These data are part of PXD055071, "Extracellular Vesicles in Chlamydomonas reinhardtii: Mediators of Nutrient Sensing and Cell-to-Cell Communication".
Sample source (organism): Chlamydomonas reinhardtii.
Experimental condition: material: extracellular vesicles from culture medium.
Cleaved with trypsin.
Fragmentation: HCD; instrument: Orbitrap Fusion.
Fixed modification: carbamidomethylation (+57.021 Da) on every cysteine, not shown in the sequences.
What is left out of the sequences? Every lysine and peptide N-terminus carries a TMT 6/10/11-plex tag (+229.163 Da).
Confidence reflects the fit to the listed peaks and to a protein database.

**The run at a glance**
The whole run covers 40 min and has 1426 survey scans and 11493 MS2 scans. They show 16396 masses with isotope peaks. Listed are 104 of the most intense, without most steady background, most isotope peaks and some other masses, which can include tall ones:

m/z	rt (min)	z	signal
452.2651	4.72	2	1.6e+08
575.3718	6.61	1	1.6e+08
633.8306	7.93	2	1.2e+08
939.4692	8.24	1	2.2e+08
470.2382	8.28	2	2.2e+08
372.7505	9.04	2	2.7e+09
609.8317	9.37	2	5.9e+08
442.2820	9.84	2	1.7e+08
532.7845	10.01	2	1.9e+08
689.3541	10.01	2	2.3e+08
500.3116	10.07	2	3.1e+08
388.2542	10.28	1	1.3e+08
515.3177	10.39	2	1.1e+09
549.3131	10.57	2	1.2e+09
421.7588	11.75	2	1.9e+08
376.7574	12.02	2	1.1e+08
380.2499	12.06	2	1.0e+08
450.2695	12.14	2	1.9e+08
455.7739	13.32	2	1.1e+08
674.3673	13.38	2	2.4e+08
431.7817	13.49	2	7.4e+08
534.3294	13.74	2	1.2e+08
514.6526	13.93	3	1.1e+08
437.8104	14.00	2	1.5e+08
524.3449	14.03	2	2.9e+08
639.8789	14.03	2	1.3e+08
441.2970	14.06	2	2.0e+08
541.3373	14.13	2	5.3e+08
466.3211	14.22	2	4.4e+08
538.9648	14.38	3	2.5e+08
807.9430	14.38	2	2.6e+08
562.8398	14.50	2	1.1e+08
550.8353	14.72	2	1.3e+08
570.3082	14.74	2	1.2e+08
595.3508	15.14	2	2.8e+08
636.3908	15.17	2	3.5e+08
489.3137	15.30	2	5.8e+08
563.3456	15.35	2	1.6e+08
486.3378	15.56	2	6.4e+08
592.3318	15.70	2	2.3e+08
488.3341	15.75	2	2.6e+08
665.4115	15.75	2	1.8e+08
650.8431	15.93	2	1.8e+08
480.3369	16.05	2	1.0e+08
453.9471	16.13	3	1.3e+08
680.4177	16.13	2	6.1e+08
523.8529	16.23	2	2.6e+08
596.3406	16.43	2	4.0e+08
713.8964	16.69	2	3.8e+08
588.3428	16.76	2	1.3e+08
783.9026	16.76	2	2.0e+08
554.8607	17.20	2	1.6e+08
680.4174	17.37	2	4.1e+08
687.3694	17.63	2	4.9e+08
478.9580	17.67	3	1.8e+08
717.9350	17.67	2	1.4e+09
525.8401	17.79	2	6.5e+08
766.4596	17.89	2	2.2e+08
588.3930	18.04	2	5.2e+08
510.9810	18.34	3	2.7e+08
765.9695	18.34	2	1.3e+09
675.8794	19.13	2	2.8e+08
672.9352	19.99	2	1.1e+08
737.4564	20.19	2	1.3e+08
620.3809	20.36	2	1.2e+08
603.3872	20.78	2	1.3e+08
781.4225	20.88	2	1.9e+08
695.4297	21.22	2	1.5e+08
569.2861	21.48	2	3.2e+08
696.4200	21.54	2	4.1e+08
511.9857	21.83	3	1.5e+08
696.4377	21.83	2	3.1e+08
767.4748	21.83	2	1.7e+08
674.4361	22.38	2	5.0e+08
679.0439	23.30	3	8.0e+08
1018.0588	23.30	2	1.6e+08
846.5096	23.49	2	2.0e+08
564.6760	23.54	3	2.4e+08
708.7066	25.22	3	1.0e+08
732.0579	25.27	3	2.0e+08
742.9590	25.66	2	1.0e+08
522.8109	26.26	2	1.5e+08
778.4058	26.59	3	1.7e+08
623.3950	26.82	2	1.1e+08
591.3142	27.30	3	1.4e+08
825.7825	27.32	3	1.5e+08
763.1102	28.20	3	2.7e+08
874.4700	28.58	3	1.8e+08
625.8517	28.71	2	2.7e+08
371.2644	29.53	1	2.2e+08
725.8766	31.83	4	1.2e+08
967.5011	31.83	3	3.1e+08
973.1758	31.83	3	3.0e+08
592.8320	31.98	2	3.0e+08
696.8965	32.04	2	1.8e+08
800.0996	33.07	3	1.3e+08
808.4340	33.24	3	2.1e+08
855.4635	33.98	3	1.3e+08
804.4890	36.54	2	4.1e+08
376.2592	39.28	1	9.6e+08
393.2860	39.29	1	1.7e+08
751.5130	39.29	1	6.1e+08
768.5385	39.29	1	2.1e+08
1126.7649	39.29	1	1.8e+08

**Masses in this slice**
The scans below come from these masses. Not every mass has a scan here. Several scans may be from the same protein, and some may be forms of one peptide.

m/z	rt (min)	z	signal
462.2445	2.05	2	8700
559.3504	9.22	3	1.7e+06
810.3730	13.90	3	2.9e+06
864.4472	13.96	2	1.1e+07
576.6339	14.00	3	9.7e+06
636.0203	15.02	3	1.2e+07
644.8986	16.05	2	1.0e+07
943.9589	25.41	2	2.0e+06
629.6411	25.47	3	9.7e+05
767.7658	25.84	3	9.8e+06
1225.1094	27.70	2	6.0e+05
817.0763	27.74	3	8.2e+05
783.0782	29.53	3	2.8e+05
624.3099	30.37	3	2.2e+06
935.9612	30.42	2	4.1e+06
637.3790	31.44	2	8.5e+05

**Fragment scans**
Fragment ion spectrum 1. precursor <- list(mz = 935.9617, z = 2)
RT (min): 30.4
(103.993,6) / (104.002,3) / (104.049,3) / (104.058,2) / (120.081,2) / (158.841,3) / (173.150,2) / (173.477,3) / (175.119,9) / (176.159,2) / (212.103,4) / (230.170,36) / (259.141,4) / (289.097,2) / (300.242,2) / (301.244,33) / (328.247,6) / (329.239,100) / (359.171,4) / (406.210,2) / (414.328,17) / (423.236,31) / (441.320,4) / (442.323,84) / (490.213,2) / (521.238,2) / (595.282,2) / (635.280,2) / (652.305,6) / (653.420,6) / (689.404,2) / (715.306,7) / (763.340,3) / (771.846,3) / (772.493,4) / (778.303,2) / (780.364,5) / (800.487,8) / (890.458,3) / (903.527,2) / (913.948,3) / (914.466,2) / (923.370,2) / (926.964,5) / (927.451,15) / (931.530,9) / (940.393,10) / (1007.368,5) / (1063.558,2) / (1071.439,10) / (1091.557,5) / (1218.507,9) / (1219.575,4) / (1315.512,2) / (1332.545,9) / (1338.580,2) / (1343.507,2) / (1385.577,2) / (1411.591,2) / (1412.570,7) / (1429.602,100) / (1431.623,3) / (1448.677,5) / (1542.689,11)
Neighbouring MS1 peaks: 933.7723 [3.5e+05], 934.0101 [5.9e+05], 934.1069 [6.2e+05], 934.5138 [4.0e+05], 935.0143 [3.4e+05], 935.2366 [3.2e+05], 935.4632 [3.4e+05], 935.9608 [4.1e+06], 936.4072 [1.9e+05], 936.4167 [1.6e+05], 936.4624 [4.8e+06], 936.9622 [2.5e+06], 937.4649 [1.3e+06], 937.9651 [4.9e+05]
What each peak is: y12 (1429.602) | b1 (329.239) | b2 (442.323) | whole tag (230.170) | a1 (301.244) | y3 (423.236) | a2 (414.328) | precursor-NH3++ (927.451) | y13 (1542.689) | y9 (1071.439) | y8 (940.393) | y1 (175.119) | y10 (1218.507) | b6 (931.530) | y11 (1332.545) | b5 (800.487) | y12-NH3 (1412.570) | y12++ (715.306) | b4 (653.420) | y6 (652.305) | b7 (1091.557) | b11 (1448.677) | precursor-H2O++ (926.964) | y7 (780.364) | y2-NH3 (259.141) | PNF internal (359.171) | PN internal (212.103) | a5 (772.493) | y13++ (771.846) | y7-NH3 (763.340) | y11-NH3 (1315.512) | immonium F (120.081) | y3-NH3 (406.210) | y4-NH3 (521.238) | y6-NH3 (635.280) | a6 (903.527) | PNFM internal (490.213) | y5 (595.282) | y12-H2O (1411.591) | y8-NH3 (923.370) | CQ internal (289.097) | PNFMCQ internal (778.303) | a7 (1063.558)
Candidates, best first:
1. VIPNFMCQGGDFTR, probability 0.99

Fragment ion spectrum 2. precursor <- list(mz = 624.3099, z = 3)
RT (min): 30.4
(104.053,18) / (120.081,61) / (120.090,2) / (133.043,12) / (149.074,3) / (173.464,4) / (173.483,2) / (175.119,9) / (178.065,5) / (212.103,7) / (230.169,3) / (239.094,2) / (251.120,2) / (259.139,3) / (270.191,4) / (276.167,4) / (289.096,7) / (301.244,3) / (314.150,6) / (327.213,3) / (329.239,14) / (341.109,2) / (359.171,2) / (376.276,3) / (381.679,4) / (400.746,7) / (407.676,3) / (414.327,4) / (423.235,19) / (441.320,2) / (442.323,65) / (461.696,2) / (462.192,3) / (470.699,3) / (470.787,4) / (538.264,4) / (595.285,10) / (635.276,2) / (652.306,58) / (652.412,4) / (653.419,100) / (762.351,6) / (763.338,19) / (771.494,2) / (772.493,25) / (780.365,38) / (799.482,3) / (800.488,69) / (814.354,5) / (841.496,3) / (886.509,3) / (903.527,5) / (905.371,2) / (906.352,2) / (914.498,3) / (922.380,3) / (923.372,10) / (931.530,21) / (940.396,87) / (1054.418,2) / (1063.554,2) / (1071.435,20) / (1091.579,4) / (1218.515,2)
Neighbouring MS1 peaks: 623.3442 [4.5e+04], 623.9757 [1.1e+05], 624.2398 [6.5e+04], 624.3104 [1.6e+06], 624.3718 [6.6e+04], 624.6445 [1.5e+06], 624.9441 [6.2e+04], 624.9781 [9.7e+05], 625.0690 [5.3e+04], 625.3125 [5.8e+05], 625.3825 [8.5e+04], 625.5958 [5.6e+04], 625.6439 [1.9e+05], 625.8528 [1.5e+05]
The same neutral mass as scan 1, at another charge and at about the same time. Shared peaks include that scan's y1, y3, y5, y6, y7, y8, y9 and y10.
What each peak is: b4 (653.419) | y8 (940.396) | b5 (800.488) | b2 (442.323) | immonium F (120.081) | y6 (652.306) | y7 (780.365) | a5 (772.493) | b6 (931.530) | y9 (1071.435) | y7-NH3 (763.338) | y3 (423.235) | immonium M (104.053) | b1 (329.239) | immonium C(cam) (133.043) | y5 (595.285) | y8-NH3 (923.372) | y1 (175.119) | CQ internal (289.096) | PN internal (212.103) | y7-H2O (762.351) | a6 (903.527) | y2 (276.167) | y4 (538.264) | a2 (414.327) | y7-H2O++ (381.679) | whole tag (230.169) | b6-NH3 (914.498) | y8++ (470.699) | a1 (301.244) | y8-NH3++ (462.192) | y2-NH3 (259.139) | y8-H2O (922.380) | y6-NH3 (635.276) | y8-H2O++ (461.696) | y10 (1218.515) | y9-NH3 (1054.418) | PNF internal (359.171)
Candidates, best first:
1. VIPNFMCQGGDFTR, probability 0.99

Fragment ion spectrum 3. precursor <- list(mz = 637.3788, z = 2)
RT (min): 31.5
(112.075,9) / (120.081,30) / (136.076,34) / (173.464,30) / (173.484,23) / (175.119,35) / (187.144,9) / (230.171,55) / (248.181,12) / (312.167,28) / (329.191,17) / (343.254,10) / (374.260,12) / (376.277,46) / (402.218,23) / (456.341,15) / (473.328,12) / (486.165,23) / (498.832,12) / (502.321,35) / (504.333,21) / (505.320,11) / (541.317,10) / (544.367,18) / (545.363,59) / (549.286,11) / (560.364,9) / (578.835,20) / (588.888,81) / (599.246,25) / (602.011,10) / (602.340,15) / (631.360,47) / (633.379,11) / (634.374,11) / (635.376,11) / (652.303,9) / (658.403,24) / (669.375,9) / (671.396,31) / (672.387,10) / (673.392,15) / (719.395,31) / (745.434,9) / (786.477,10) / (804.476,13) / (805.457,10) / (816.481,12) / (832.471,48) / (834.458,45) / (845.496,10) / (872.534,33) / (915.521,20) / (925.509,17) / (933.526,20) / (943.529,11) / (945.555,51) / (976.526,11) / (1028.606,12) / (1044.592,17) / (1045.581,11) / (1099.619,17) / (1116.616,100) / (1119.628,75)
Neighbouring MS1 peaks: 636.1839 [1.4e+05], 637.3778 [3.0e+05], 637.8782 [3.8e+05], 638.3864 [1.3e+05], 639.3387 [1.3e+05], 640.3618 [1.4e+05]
What each peak is: whole tag (230.171) | b7 (945.555) | b6 (832.471) | y1 (175.119) | y8 (872.534) | b5 (719.395) | immonium F (120.081) | y3-NH3 (312.167) | b2 (402.218) | y3 (329.191) | b9 (1099.619) | a6 (804.476) | b3 (549.286)
Candidates, best first:
1. GDFLGLLPGR, probability 0.98
Likely also present: VVENYVMTIEGAK/3 at m/z 637.69, with y1 (376.277) | y3 (504.333) | y4 (633.379) | b4 (671.396) | b5 (834.458) | b6 (933.526)

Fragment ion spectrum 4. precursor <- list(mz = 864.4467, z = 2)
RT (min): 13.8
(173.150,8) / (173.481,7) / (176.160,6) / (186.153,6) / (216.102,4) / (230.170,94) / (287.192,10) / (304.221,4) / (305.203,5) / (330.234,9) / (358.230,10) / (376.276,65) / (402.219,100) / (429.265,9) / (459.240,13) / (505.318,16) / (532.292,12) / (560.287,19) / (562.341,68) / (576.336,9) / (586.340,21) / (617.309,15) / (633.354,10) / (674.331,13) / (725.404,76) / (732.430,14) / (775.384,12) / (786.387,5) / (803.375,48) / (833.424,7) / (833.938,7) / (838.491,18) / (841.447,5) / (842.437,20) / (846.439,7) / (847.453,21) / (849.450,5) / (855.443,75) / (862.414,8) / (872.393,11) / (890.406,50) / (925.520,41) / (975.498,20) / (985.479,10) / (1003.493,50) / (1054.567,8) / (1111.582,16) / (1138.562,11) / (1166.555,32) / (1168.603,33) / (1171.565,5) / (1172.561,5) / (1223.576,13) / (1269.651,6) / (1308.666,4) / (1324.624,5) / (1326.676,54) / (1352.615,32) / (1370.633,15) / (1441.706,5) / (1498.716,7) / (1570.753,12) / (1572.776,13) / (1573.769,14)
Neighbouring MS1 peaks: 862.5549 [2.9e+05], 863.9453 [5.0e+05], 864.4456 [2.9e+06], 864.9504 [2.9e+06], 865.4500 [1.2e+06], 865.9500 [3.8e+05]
What each peak is: b2 (402.219) | whole tag (230.170) | y4 (725.404) | precursor-H2O++ (855.443) | y3 (562.341) | y1 (376.276) | y11 (1326.676) | b8 (890.406) | b9 (1003.493) | b7 (803.375) | y6 (925.520) | y9 (1168.603) | b10 (1166.555) | b12 (1352.615) | a9 (975.498) | b4 (560.287) | y5 (838.491) | y8 (1111.582) | y2 (505.318) | b5 (617.309) | b3 (459.240) | b11 (1223.576) | b6 (674.331) | a7 (775.384) | a4 (532.292) | b8-H2O (872.393) | a10 (1138.562) | b1 (287.192) | b9-H2O (985.479) | y7 (1054.567) | a8 (862.414) | y10 (1269.651) | a12 (1324.624) | y12 (1441.706) | y11-H2O (1308.666)
Candidates, best first:
1. GN[Deamidated]GTGGESIYGEK, probability 0.99

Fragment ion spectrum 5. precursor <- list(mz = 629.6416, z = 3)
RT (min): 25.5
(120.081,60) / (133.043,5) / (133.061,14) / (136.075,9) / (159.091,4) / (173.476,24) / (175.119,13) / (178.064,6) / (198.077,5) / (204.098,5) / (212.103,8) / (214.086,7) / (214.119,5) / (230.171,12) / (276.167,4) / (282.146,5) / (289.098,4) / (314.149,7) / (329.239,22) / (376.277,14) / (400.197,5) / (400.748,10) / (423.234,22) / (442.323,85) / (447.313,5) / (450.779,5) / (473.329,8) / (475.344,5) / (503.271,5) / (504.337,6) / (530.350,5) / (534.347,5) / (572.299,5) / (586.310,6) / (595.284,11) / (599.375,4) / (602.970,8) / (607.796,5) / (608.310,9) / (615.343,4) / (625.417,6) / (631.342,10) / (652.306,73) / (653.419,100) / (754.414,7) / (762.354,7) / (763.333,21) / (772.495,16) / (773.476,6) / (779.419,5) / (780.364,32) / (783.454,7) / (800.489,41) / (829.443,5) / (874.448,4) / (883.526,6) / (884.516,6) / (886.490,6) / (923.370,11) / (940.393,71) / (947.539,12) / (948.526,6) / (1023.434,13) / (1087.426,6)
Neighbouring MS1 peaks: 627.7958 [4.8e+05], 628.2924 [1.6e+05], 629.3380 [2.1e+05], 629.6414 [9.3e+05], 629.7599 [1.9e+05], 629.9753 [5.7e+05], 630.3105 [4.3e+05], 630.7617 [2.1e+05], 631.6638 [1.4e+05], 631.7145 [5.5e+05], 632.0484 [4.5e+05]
Relative to scan 1, this peptide measures about 15.99 Da heavier. Shared peaks include scan 1's b4, b5, y1, y3, y5, y6, y7 and y8. Shifted by that mass: scan 1's y9 to 1087.426.
What each peak is: b4 (653.419) | b2 (442.323) | y6 (652.306) | y8 (940.393) | immonium F (120.081) | b5 (800.489) | y7 (780.364) | y3 (423.234) | b1 (329.239) | y7-NH3 (763.333) | a5 (772.495) | y9-CH4SO (1023.434) | y1 (175.119) | whole tag (230.171) | y8-NH3 (923.370) | y5 (595.284) | precursor-CH4SO+++ (608.310) | PN internal (212.103) | y7-H2O (762.354) | b5-NH3 (783.454) | b6-CH4SO (883.526) | y9 (1087.426) | immonium C(cam) (133.043) | CQ internal (289.098) | y2 (276.167)
Candidates, best first:
1. VIPNFM[Oxidation]CQGGDFTR, probability 0.99

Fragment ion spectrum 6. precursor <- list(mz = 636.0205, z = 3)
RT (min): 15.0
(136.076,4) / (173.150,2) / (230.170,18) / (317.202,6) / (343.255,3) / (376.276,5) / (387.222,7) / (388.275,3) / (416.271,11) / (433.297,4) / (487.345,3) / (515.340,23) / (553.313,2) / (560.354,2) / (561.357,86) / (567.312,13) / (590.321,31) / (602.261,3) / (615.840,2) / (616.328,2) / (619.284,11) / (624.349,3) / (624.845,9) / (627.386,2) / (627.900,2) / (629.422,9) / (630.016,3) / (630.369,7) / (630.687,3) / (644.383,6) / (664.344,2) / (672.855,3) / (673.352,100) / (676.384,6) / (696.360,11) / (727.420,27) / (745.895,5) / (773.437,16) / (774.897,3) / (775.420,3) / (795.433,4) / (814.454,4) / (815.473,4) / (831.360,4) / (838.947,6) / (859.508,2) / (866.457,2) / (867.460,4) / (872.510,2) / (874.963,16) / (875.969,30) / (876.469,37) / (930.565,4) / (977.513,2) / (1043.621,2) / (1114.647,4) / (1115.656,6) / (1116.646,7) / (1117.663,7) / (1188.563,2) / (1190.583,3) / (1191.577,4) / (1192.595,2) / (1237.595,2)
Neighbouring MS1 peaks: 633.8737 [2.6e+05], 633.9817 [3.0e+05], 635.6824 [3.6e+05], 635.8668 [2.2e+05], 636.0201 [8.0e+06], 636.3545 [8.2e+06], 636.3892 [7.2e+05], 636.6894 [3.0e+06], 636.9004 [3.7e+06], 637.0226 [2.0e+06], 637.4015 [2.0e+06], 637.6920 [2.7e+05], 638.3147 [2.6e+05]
What each peak is: b10++ (673.352) | y4 (561.357) | y9++ (590.321) | b5 (727.420) | b3 (515.340) | whole tag (230.170) | y6 (773.437) | b8++ (567.312) | y11++ (696.360) | b2 (416.271) | PDSYR internal (619.284) | y6++ (387.222) | y5 (676.384) | b1 (317.202) | y1 (376.276) | y12++ (745.895) | b6 (814.454) | immonium Y (136.076) | y13++ (795.433) | y2 (433.297) | precursor-H2O+++ (630.016) | a3 (487.345) | a2 (388.275) | b7 (977.513) | b9++ (615.840) | b10-H2O++ (664.344)
Candidates, best first:
1. SVVPDSYRPN[Deamidated]GAGK, probability 0.99

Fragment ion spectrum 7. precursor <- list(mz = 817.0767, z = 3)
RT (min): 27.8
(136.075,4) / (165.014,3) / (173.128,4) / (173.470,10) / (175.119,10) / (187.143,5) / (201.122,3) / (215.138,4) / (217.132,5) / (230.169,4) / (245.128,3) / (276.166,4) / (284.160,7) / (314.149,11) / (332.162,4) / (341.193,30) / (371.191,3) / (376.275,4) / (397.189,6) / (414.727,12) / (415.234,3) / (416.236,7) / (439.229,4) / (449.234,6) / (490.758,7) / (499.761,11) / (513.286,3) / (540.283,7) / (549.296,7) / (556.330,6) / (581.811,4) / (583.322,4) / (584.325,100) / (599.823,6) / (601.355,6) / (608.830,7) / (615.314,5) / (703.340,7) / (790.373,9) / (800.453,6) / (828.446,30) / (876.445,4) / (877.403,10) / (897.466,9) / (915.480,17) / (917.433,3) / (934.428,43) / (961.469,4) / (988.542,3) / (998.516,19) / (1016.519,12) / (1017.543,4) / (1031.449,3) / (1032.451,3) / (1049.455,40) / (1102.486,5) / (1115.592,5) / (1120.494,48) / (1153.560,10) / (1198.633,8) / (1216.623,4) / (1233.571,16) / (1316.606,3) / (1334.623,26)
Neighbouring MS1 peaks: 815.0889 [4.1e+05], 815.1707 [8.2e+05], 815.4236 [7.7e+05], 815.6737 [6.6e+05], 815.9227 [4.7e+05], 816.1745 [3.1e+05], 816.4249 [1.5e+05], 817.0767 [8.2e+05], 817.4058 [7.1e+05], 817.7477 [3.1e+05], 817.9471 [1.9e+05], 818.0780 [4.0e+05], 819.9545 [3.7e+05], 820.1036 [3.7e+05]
What each peak is: b4 (584.325) | y10 (1120.494) | y8 (934.428) | y9 (1049.455) | b6 (828.446) | y12 (1334.623) | b8-H2O (998.516) | b7 (915.480) | y11 (1233.571) | b8 (1016.519) | PFS-H2O internal (314.149) | y1 (175.119) | y7 (877.403) | y6 (790.373) | b7-H2O (897.466) | b10-H2O (1198.633) | y4 (540.283) | b2 (416.236) | y5 (703.340) | a4 (556.330) | a6 (800.453) | TL-CO internal (187.143) | PF-CO internal (217.132) | b9 (1115.592) | y10-H2O (1102.486) | PFS internal (332.162) | TV-CO internal (173.128) | y2 (276.166) | y3 (439.229) | immonium Y (136.075) | TL internal (215.138) | b10 (1216.623) | whole tag (230.169) | PF internal (245.128) | y9-H2O M+1 (1032.451) | y9-H2O (1031.449) | b3 (513.286) | TV internal (201.122) | y12-H2O (1316.606)
Candidates, best first:
1. DAPAPFSTVTLADGSSYTYTR, probability 0.99

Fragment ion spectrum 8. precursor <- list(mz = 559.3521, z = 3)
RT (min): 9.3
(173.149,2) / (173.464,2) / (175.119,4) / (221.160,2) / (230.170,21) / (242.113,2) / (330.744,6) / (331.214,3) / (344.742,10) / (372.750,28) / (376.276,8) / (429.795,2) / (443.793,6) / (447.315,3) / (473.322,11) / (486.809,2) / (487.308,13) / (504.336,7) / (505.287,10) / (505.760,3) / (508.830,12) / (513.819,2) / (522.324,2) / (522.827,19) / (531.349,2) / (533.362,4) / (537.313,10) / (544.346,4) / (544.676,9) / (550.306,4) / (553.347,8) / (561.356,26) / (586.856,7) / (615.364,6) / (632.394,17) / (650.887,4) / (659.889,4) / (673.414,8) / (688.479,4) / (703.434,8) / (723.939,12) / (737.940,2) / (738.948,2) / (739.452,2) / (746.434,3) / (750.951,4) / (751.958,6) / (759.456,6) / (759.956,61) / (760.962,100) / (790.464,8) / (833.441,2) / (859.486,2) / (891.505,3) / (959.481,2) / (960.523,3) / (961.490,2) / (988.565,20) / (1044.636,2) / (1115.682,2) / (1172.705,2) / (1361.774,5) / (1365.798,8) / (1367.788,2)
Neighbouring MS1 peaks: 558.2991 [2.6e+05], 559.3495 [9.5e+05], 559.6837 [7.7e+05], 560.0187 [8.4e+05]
What each peak is: y4 (561.356) | whole tag (230.170) | y9 (988.565) | b6++ (522.827) | y5 (632.394) | b5++ (487.308) | b2++ (344.742) | y6 (703.434) | precursor-H2O+++ (553.347) | y10++ (673.414) | y1 (376.276) | y7 (790.464) | y3 (504.336) | b8++ (586.856) | b4++ (443.793) | b9++ (615.364) | b2 (688.479) | b10++ (650.887) | y2 (447.315) | y8 (891.505) | b6 (1044.636) | b7 (1115.682) | b6-H2O++ (513.819) | b8 (1172.705)
Candidates, best first:
1. TKPTSAAGGAK, probability 0.90

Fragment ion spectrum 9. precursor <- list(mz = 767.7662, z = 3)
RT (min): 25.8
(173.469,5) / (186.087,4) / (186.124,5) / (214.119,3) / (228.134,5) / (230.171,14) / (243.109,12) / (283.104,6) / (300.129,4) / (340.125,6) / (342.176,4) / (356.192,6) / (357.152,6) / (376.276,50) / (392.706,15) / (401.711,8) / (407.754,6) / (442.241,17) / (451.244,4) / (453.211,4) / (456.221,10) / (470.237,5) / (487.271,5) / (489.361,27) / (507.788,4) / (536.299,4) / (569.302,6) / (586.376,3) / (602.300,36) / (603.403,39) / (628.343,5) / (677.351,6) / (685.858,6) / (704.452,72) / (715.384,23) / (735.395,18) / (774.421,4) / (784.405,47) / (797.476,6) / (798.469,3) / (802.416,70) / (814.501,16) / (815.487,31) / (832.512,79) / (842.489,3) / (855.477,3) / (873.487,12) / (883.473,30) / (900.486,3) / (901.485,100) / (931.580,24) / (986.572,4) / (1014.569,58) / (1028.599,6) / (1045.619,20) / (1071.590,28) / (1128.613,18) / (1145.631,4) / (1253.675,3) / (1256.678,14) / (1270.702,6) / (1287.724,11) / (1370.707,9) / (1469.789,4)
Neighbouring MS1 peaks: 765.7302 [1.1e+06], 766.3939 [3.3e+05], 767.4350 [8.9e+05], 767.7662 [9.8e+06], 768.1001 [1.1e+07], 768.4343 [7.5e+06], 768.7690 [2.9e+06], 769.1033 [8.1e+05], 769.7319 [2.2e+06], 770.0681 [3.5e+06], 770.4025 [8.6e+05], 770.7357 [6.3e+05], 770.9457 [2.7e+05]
What each peak is: b7 (901.485) | y5 (832.512) | y4 (704.452) | b6 (802.416) | b8 (1014.569) | y1 (376.276) | b6-H2O (784.405) | y3 (603.403) | b4 (602.300) | y5-NH3 (815.487) | b7-H2O (883.473) | b9 (1071.590) | y2 (489.361) | y6 (931.580) | b5 (715.384) | y7 (1045.619) | b10 (1128.613) | y5-H2O (814.501) | b11 (1256.678) | whole tag (230.171) | QN internal (243.109) | a7 (873.487) | y10 (1287.724) | b12 (1370.707) | LGGQ internal (356.192) | y5-H2O++ (407.754) | GGQN internal (357.152) | y7-NH3 (1028.599) | y10-NH3 (1270.702) | NV-CO internal (186.124) | b3 (487.271) | QNVQ internal (470.237) | VQ internal (228.134) | GQN internal (300.129) | QNV internal (342.176) | GQ internal (186.087) | a6 (774.421) | b13 (1469.789) | a8 (986.572) | NV internal (214.119) | y3-NH3 (586.376)
Candidates, best first:
1. EGADLSVLGGQNVQTNLK, probability 0.99

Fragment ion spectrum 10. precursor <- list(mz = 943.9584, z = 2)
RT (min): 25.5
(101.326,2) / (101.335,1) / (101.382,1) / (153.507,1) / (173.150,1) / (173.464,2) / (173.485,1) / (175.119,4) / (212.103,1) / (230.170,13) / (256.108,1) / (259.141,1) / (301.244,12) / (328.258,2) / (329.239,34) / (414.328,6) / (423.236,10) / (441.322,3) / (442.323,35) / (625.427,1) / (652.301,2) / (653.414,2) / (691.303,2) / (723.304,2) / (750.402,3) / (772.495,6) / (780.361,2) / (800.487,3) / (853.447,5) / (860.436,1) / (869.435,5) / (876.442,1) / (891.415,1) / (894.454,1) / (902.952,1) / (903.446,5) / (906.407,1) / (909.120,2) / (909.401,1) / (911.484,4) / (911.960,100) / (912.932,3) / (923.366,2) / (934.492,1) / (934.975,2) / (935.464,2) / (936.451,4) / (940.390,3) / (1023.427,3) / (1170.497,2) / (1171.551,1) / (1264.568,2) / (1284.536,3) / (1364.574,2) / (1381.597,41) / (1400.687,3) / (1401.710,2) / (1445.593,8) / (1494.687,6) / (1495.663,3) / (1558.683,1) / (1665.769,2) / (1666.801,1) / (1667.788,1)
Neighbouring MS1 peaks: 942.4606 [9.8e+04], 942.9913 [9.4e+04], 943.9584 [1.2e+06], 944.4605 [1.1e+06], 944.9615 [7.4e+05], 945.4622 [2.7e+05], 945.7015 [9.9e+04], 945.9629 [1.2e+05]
The same neutral mass as scan 5, in a different charge state and at about the same time. Shared peaks include scan 5's b2, b4, b5, y1, y3, y6, y7 and y8.
What each peak is: precursor-CH4SO++ (911.960) | y12-CH4SO (1381.597) | b2 (442.323) | b1 (329.239) | whole tag (230.170) | a1 (301.244) | y3 (423.236) | y12 (1445.593) | y13-CH4SO (1494.687) | a2 (414.328) | a5 (772.495) | y1 (175.119) | y9-CH4SO (1023.427) | b11-CH4SO (1400.687) | y11-CH4SO (1284.536) | b5 (800.487) | y8 (940.390) | y10-CH4SO (1170.497) | y6 (652.301) | b4 (653.414) | y7 (780.361) | y8-NH3 (923.366) | y12-CH4SO++ (691.303) | y12++ (723.304) | a4 (625.427) | y2-NH3 (259.141) | y13 (1558.683)
Candidates, best first:
1. VIPNFM[Oxidation]CQGGDFTR, probability 0.99

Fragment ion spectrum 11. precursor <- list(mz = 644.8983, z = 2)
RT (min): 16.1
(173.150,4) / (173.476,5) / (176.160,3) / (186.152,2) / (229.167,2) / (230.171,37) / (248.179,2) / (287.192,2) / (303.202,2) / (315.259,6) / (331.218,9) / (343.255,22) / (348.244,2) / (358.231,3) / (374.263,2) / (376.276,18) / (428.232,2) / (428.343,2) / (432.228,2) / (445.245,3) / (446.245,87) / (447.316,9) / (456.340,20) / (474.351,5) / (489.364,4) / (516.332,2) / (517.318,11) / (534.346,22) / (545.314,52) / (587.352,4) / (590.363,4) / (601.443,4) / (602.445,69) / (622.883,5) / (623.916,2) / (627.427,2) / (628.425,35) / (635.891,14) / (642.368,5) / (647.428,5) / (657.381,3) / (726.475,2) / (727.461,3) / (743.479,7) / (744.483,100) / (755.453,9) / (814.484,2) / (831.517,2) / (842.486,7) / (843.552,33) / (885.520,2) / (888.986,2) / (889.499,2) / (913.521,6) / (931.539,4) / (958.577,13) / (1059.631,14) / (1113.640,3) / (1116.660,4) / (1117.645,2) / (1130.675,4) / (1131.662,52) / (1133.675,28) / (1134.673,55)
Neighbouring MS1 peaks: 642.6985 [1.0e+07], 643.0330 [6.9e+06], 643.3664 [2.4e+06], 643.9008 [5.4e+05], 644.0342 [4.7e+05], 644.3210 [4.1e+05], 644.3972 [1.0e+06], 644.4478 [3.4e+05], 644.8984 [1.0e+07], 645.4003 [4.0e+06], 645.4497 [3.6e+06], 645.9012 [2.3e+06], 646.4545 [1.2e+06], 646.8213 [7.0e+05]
What each peak is: y5 (744.483) | b2 (446.245) | b3 (545.314) | whole tag (230.171) | y6 (843.552) | y3 (534.346) | y1 (376.276) | precursor-H2O++ (635.891) | y7 (958.577) | a3 (517.318) | y2 (447.316) | b5 (755.453) | b1 (331.218) | b6 (842.486) | b7 (913.521) | b4 (642.368) | y4 (647.428) | y5-NH3 (727.461) | y3-H2O (516.332) | b2-H2O (428.232) | y5-H2O (726.475) | a6 (814.484)
Candidates, best first:
1. TDVPISAK, probability 0.99

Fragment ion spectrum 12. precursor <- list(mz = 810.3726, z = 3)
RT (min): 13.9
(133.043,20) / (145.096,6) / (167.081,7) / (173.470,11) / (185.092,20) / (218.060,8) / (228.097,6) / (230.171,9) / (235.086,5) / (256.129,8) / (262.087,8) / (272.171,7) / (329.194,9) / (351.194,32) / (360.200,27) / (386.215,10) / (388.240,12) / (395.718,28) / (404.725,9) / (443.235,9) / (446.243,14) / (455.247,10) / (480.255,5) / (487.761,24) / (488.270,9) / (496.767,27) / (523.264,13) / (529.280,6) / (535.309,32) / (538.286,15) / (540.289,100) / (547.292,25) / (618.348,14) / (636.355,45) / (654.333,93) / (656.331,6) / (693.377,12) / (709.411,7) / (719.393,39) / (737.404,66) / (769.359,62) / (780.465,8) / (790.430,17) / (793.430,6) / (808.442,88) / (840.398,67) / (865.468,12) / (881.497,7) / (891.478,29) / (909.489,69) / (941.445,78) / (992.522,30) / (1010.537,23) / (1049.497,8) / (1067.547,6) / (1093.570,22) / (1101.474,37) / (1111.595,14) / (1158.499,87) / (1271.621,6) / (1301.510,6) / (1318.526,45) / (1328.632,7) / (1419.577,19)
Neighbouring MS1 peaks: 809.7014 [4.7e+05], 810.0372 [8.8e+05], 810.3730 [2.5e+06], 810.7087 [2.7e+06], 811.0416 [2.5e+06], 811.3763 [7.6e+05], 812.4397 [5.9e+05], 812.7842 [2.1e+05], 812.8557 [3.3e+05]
What each peak is: y6 (540.289) | y7 (654.333) | b6 (808.442) | y12 (1158.499) | y10 (941.445) | b7 (909.489) | y9 (840.398) | b5 (737.404) | y8 (769.359) | b4 (636.355) | y13 (1318.526) | b5-H2O (719.393) | y11 (1101.474) | b3 (535.309) | b8-H2O (992.522) | b7-H2O (891.478) | b8 (1010.537) | b9-H2O (1093.570) | immonium C(cam) (133.043) | y14 (1419.577) | b6-H2O (790.430) | b9 (1111.595) | b4-H2O (618.348) | y6-NH3 (523.264) | b2 (388.240) | y4 (386.215) | y5 (443.235) | whole tag (230.171) | y3 (329.194) | TC internal (262.087) | CG internal (218.060) | a5 (709.411) | y2 (272.171) | b11 (1328.632) | a7 (881.497) | y13-NH3 (1301.510) | b10 (1271.621)
Candidates, best first:
1. SAFTTATTTCGCTADNPGGGPR, probability 0.99

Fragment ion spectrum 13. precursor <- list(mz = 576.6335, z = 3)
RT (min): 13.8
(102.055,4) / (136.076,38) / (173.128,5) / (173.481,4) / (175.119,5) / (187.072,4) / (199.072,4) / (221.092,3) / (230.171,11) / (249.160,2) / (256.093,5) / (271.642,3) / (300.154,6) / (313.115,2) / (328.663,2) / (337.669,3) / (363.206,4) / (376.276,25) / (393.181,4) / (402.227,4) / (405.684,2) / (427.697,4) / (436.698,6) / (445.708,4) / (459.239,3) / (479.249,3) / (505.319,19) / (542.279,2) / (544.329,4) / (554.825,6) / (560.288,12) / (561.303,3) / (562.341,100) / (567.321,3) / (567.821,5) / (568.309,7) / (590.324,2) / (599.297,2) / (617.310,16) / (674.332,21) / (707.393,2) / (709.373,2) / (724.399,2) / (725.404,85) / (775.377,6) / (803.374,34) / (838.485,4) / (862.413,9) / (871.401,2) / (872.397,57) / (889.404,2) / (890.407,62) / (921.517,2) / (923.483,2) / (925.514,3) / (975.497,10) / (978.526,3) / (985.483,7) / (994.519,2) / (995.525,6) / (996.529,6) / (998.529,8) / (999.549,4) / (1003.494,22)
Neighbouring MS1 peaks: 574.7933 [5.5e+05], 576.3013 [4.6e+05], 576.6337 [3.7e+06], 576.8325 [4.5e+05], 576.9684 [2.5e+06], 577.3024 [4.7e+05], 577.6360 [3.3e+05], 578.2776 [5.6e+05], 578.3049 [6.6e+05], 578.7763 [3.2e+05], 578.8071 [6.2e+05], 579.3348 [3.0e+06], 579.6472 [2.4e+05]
Same neutral mass as scan 4, at another charge and at about the same time. Recurring here: that scan's b8, b9, y1, y2, y3, y4, y5 and y6.
What each peak is: y3 (562.341) | y4 (725.404) | b8 (890.407) | b8-H2O (872.397) | immonium Y (136.076) | b7 (803.374) | y1 (376.276) | b9 (1003.494) | b6 (674.332) | y2 (505.319) | b5 (617.310) | b4 (560.288) | whole tag (230.171) | a9 (975.497) | a8 (862.413) | b9-H2O (985.483) | a7 (775.377) | y4++ (363.206) | y5 (838.485) | GE internal (187.072) | immonium E (102.055) | y3-H2O (544.329) | YG internal (221.092) | y6 (925.514) | b3 (459.239) | b4-H2O (542.279) | y4-H2O (707.393) | b5-H2O (599.297)
Candidates, best first:
1. GN[Deamidated]GTGGESIYGEK, probability 0.98

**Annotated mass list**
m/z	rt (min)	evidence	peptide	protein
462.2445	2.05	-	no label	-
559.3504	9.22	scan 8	TKPTSAAGGAK	Chitinase (A0A2K3DBP7)
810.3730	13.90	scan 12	SAFTTATTTCGCTADNPGGGPR	Chitinase (A0A2K3DBP7)
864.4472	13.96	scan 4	GN[Deamidated]GTGGESIYGEK	Peptidyl-prolyl cis-trans isomerase (A8JD64)
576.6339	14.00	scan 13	GN[Deamidated]GTGGESIYGEK	Peptidyl-prolyl cis-trans isomerase (A8JD64)
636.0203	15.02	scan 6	SVVPDSYRPN[Deamidated]GAGK	Chitinase (A0A2K3DBP7)
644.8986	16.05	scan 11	TDVPISAK	C-type lectin domain-containing protein (A0A2K3CTD2)
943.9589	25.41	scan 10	VIPNFM[Oxidation]CQGGDFTR	Peptidyl-prolyl cis-trans isomerase (A8JD64)
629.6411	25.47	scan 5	VIPNFM[Oxidation]CQGGDFTR	Peptidyl-prolyl cis-trans isomerase (A8JD64)
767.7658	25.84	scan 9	EGADLSVLGGQNVQTNLK	Chitinase (A0A2K3DBP7)
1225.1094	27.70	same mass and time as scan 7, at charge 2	DAPAPFSTVTLADGSSYTYTR	C-type lectin domain-containing protein (A0A2K3CTD2)
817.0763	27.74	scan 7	DAPAPFSTVTLADGSSYTYTR	C-type lectin domain-containing protein (A0A2K3CTD2)
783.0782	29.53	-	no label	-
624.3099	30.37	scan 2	VIPNFMCQGGDFTR	Peptidyl-prolyl cis-trans isomerase (A8JD64)
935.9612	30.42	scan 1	VIPNFMCQGGDFTR	Peptidyl-prolyl cis-trans isomerase (A8JD64)
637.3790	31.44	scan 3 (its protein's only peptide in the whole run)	GDFLGLLPGR	thioredoxin-dependent peroxiredoxin (A8ICK6) (rests on one peptide)

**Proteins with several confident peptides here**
- Scans 1, 2, 4, 5, 10 and 13: 2 peptides of Peptidyl-prolyl cis-trans isomerase (CHLRE_01g002300v5, A8JD64). These scans cover residues 63-89 of its 172 residues.
- Scans 6, 8, 9 and 12: 4 peptides of Chitinase (CHLRE_10g458350v5, A0A2K3DBP7). These scans cover residues 6594-6615, 7446-7456, 7710-7723 and 8172-8189 of its 9051 residues.
- Scans 7 and 11: 2 peptides of C-type lectin domain-containing protein (CHLRE_16g658800v5, A0A2K3CTD2). These scans cover residues 26-54 of its 390 residues.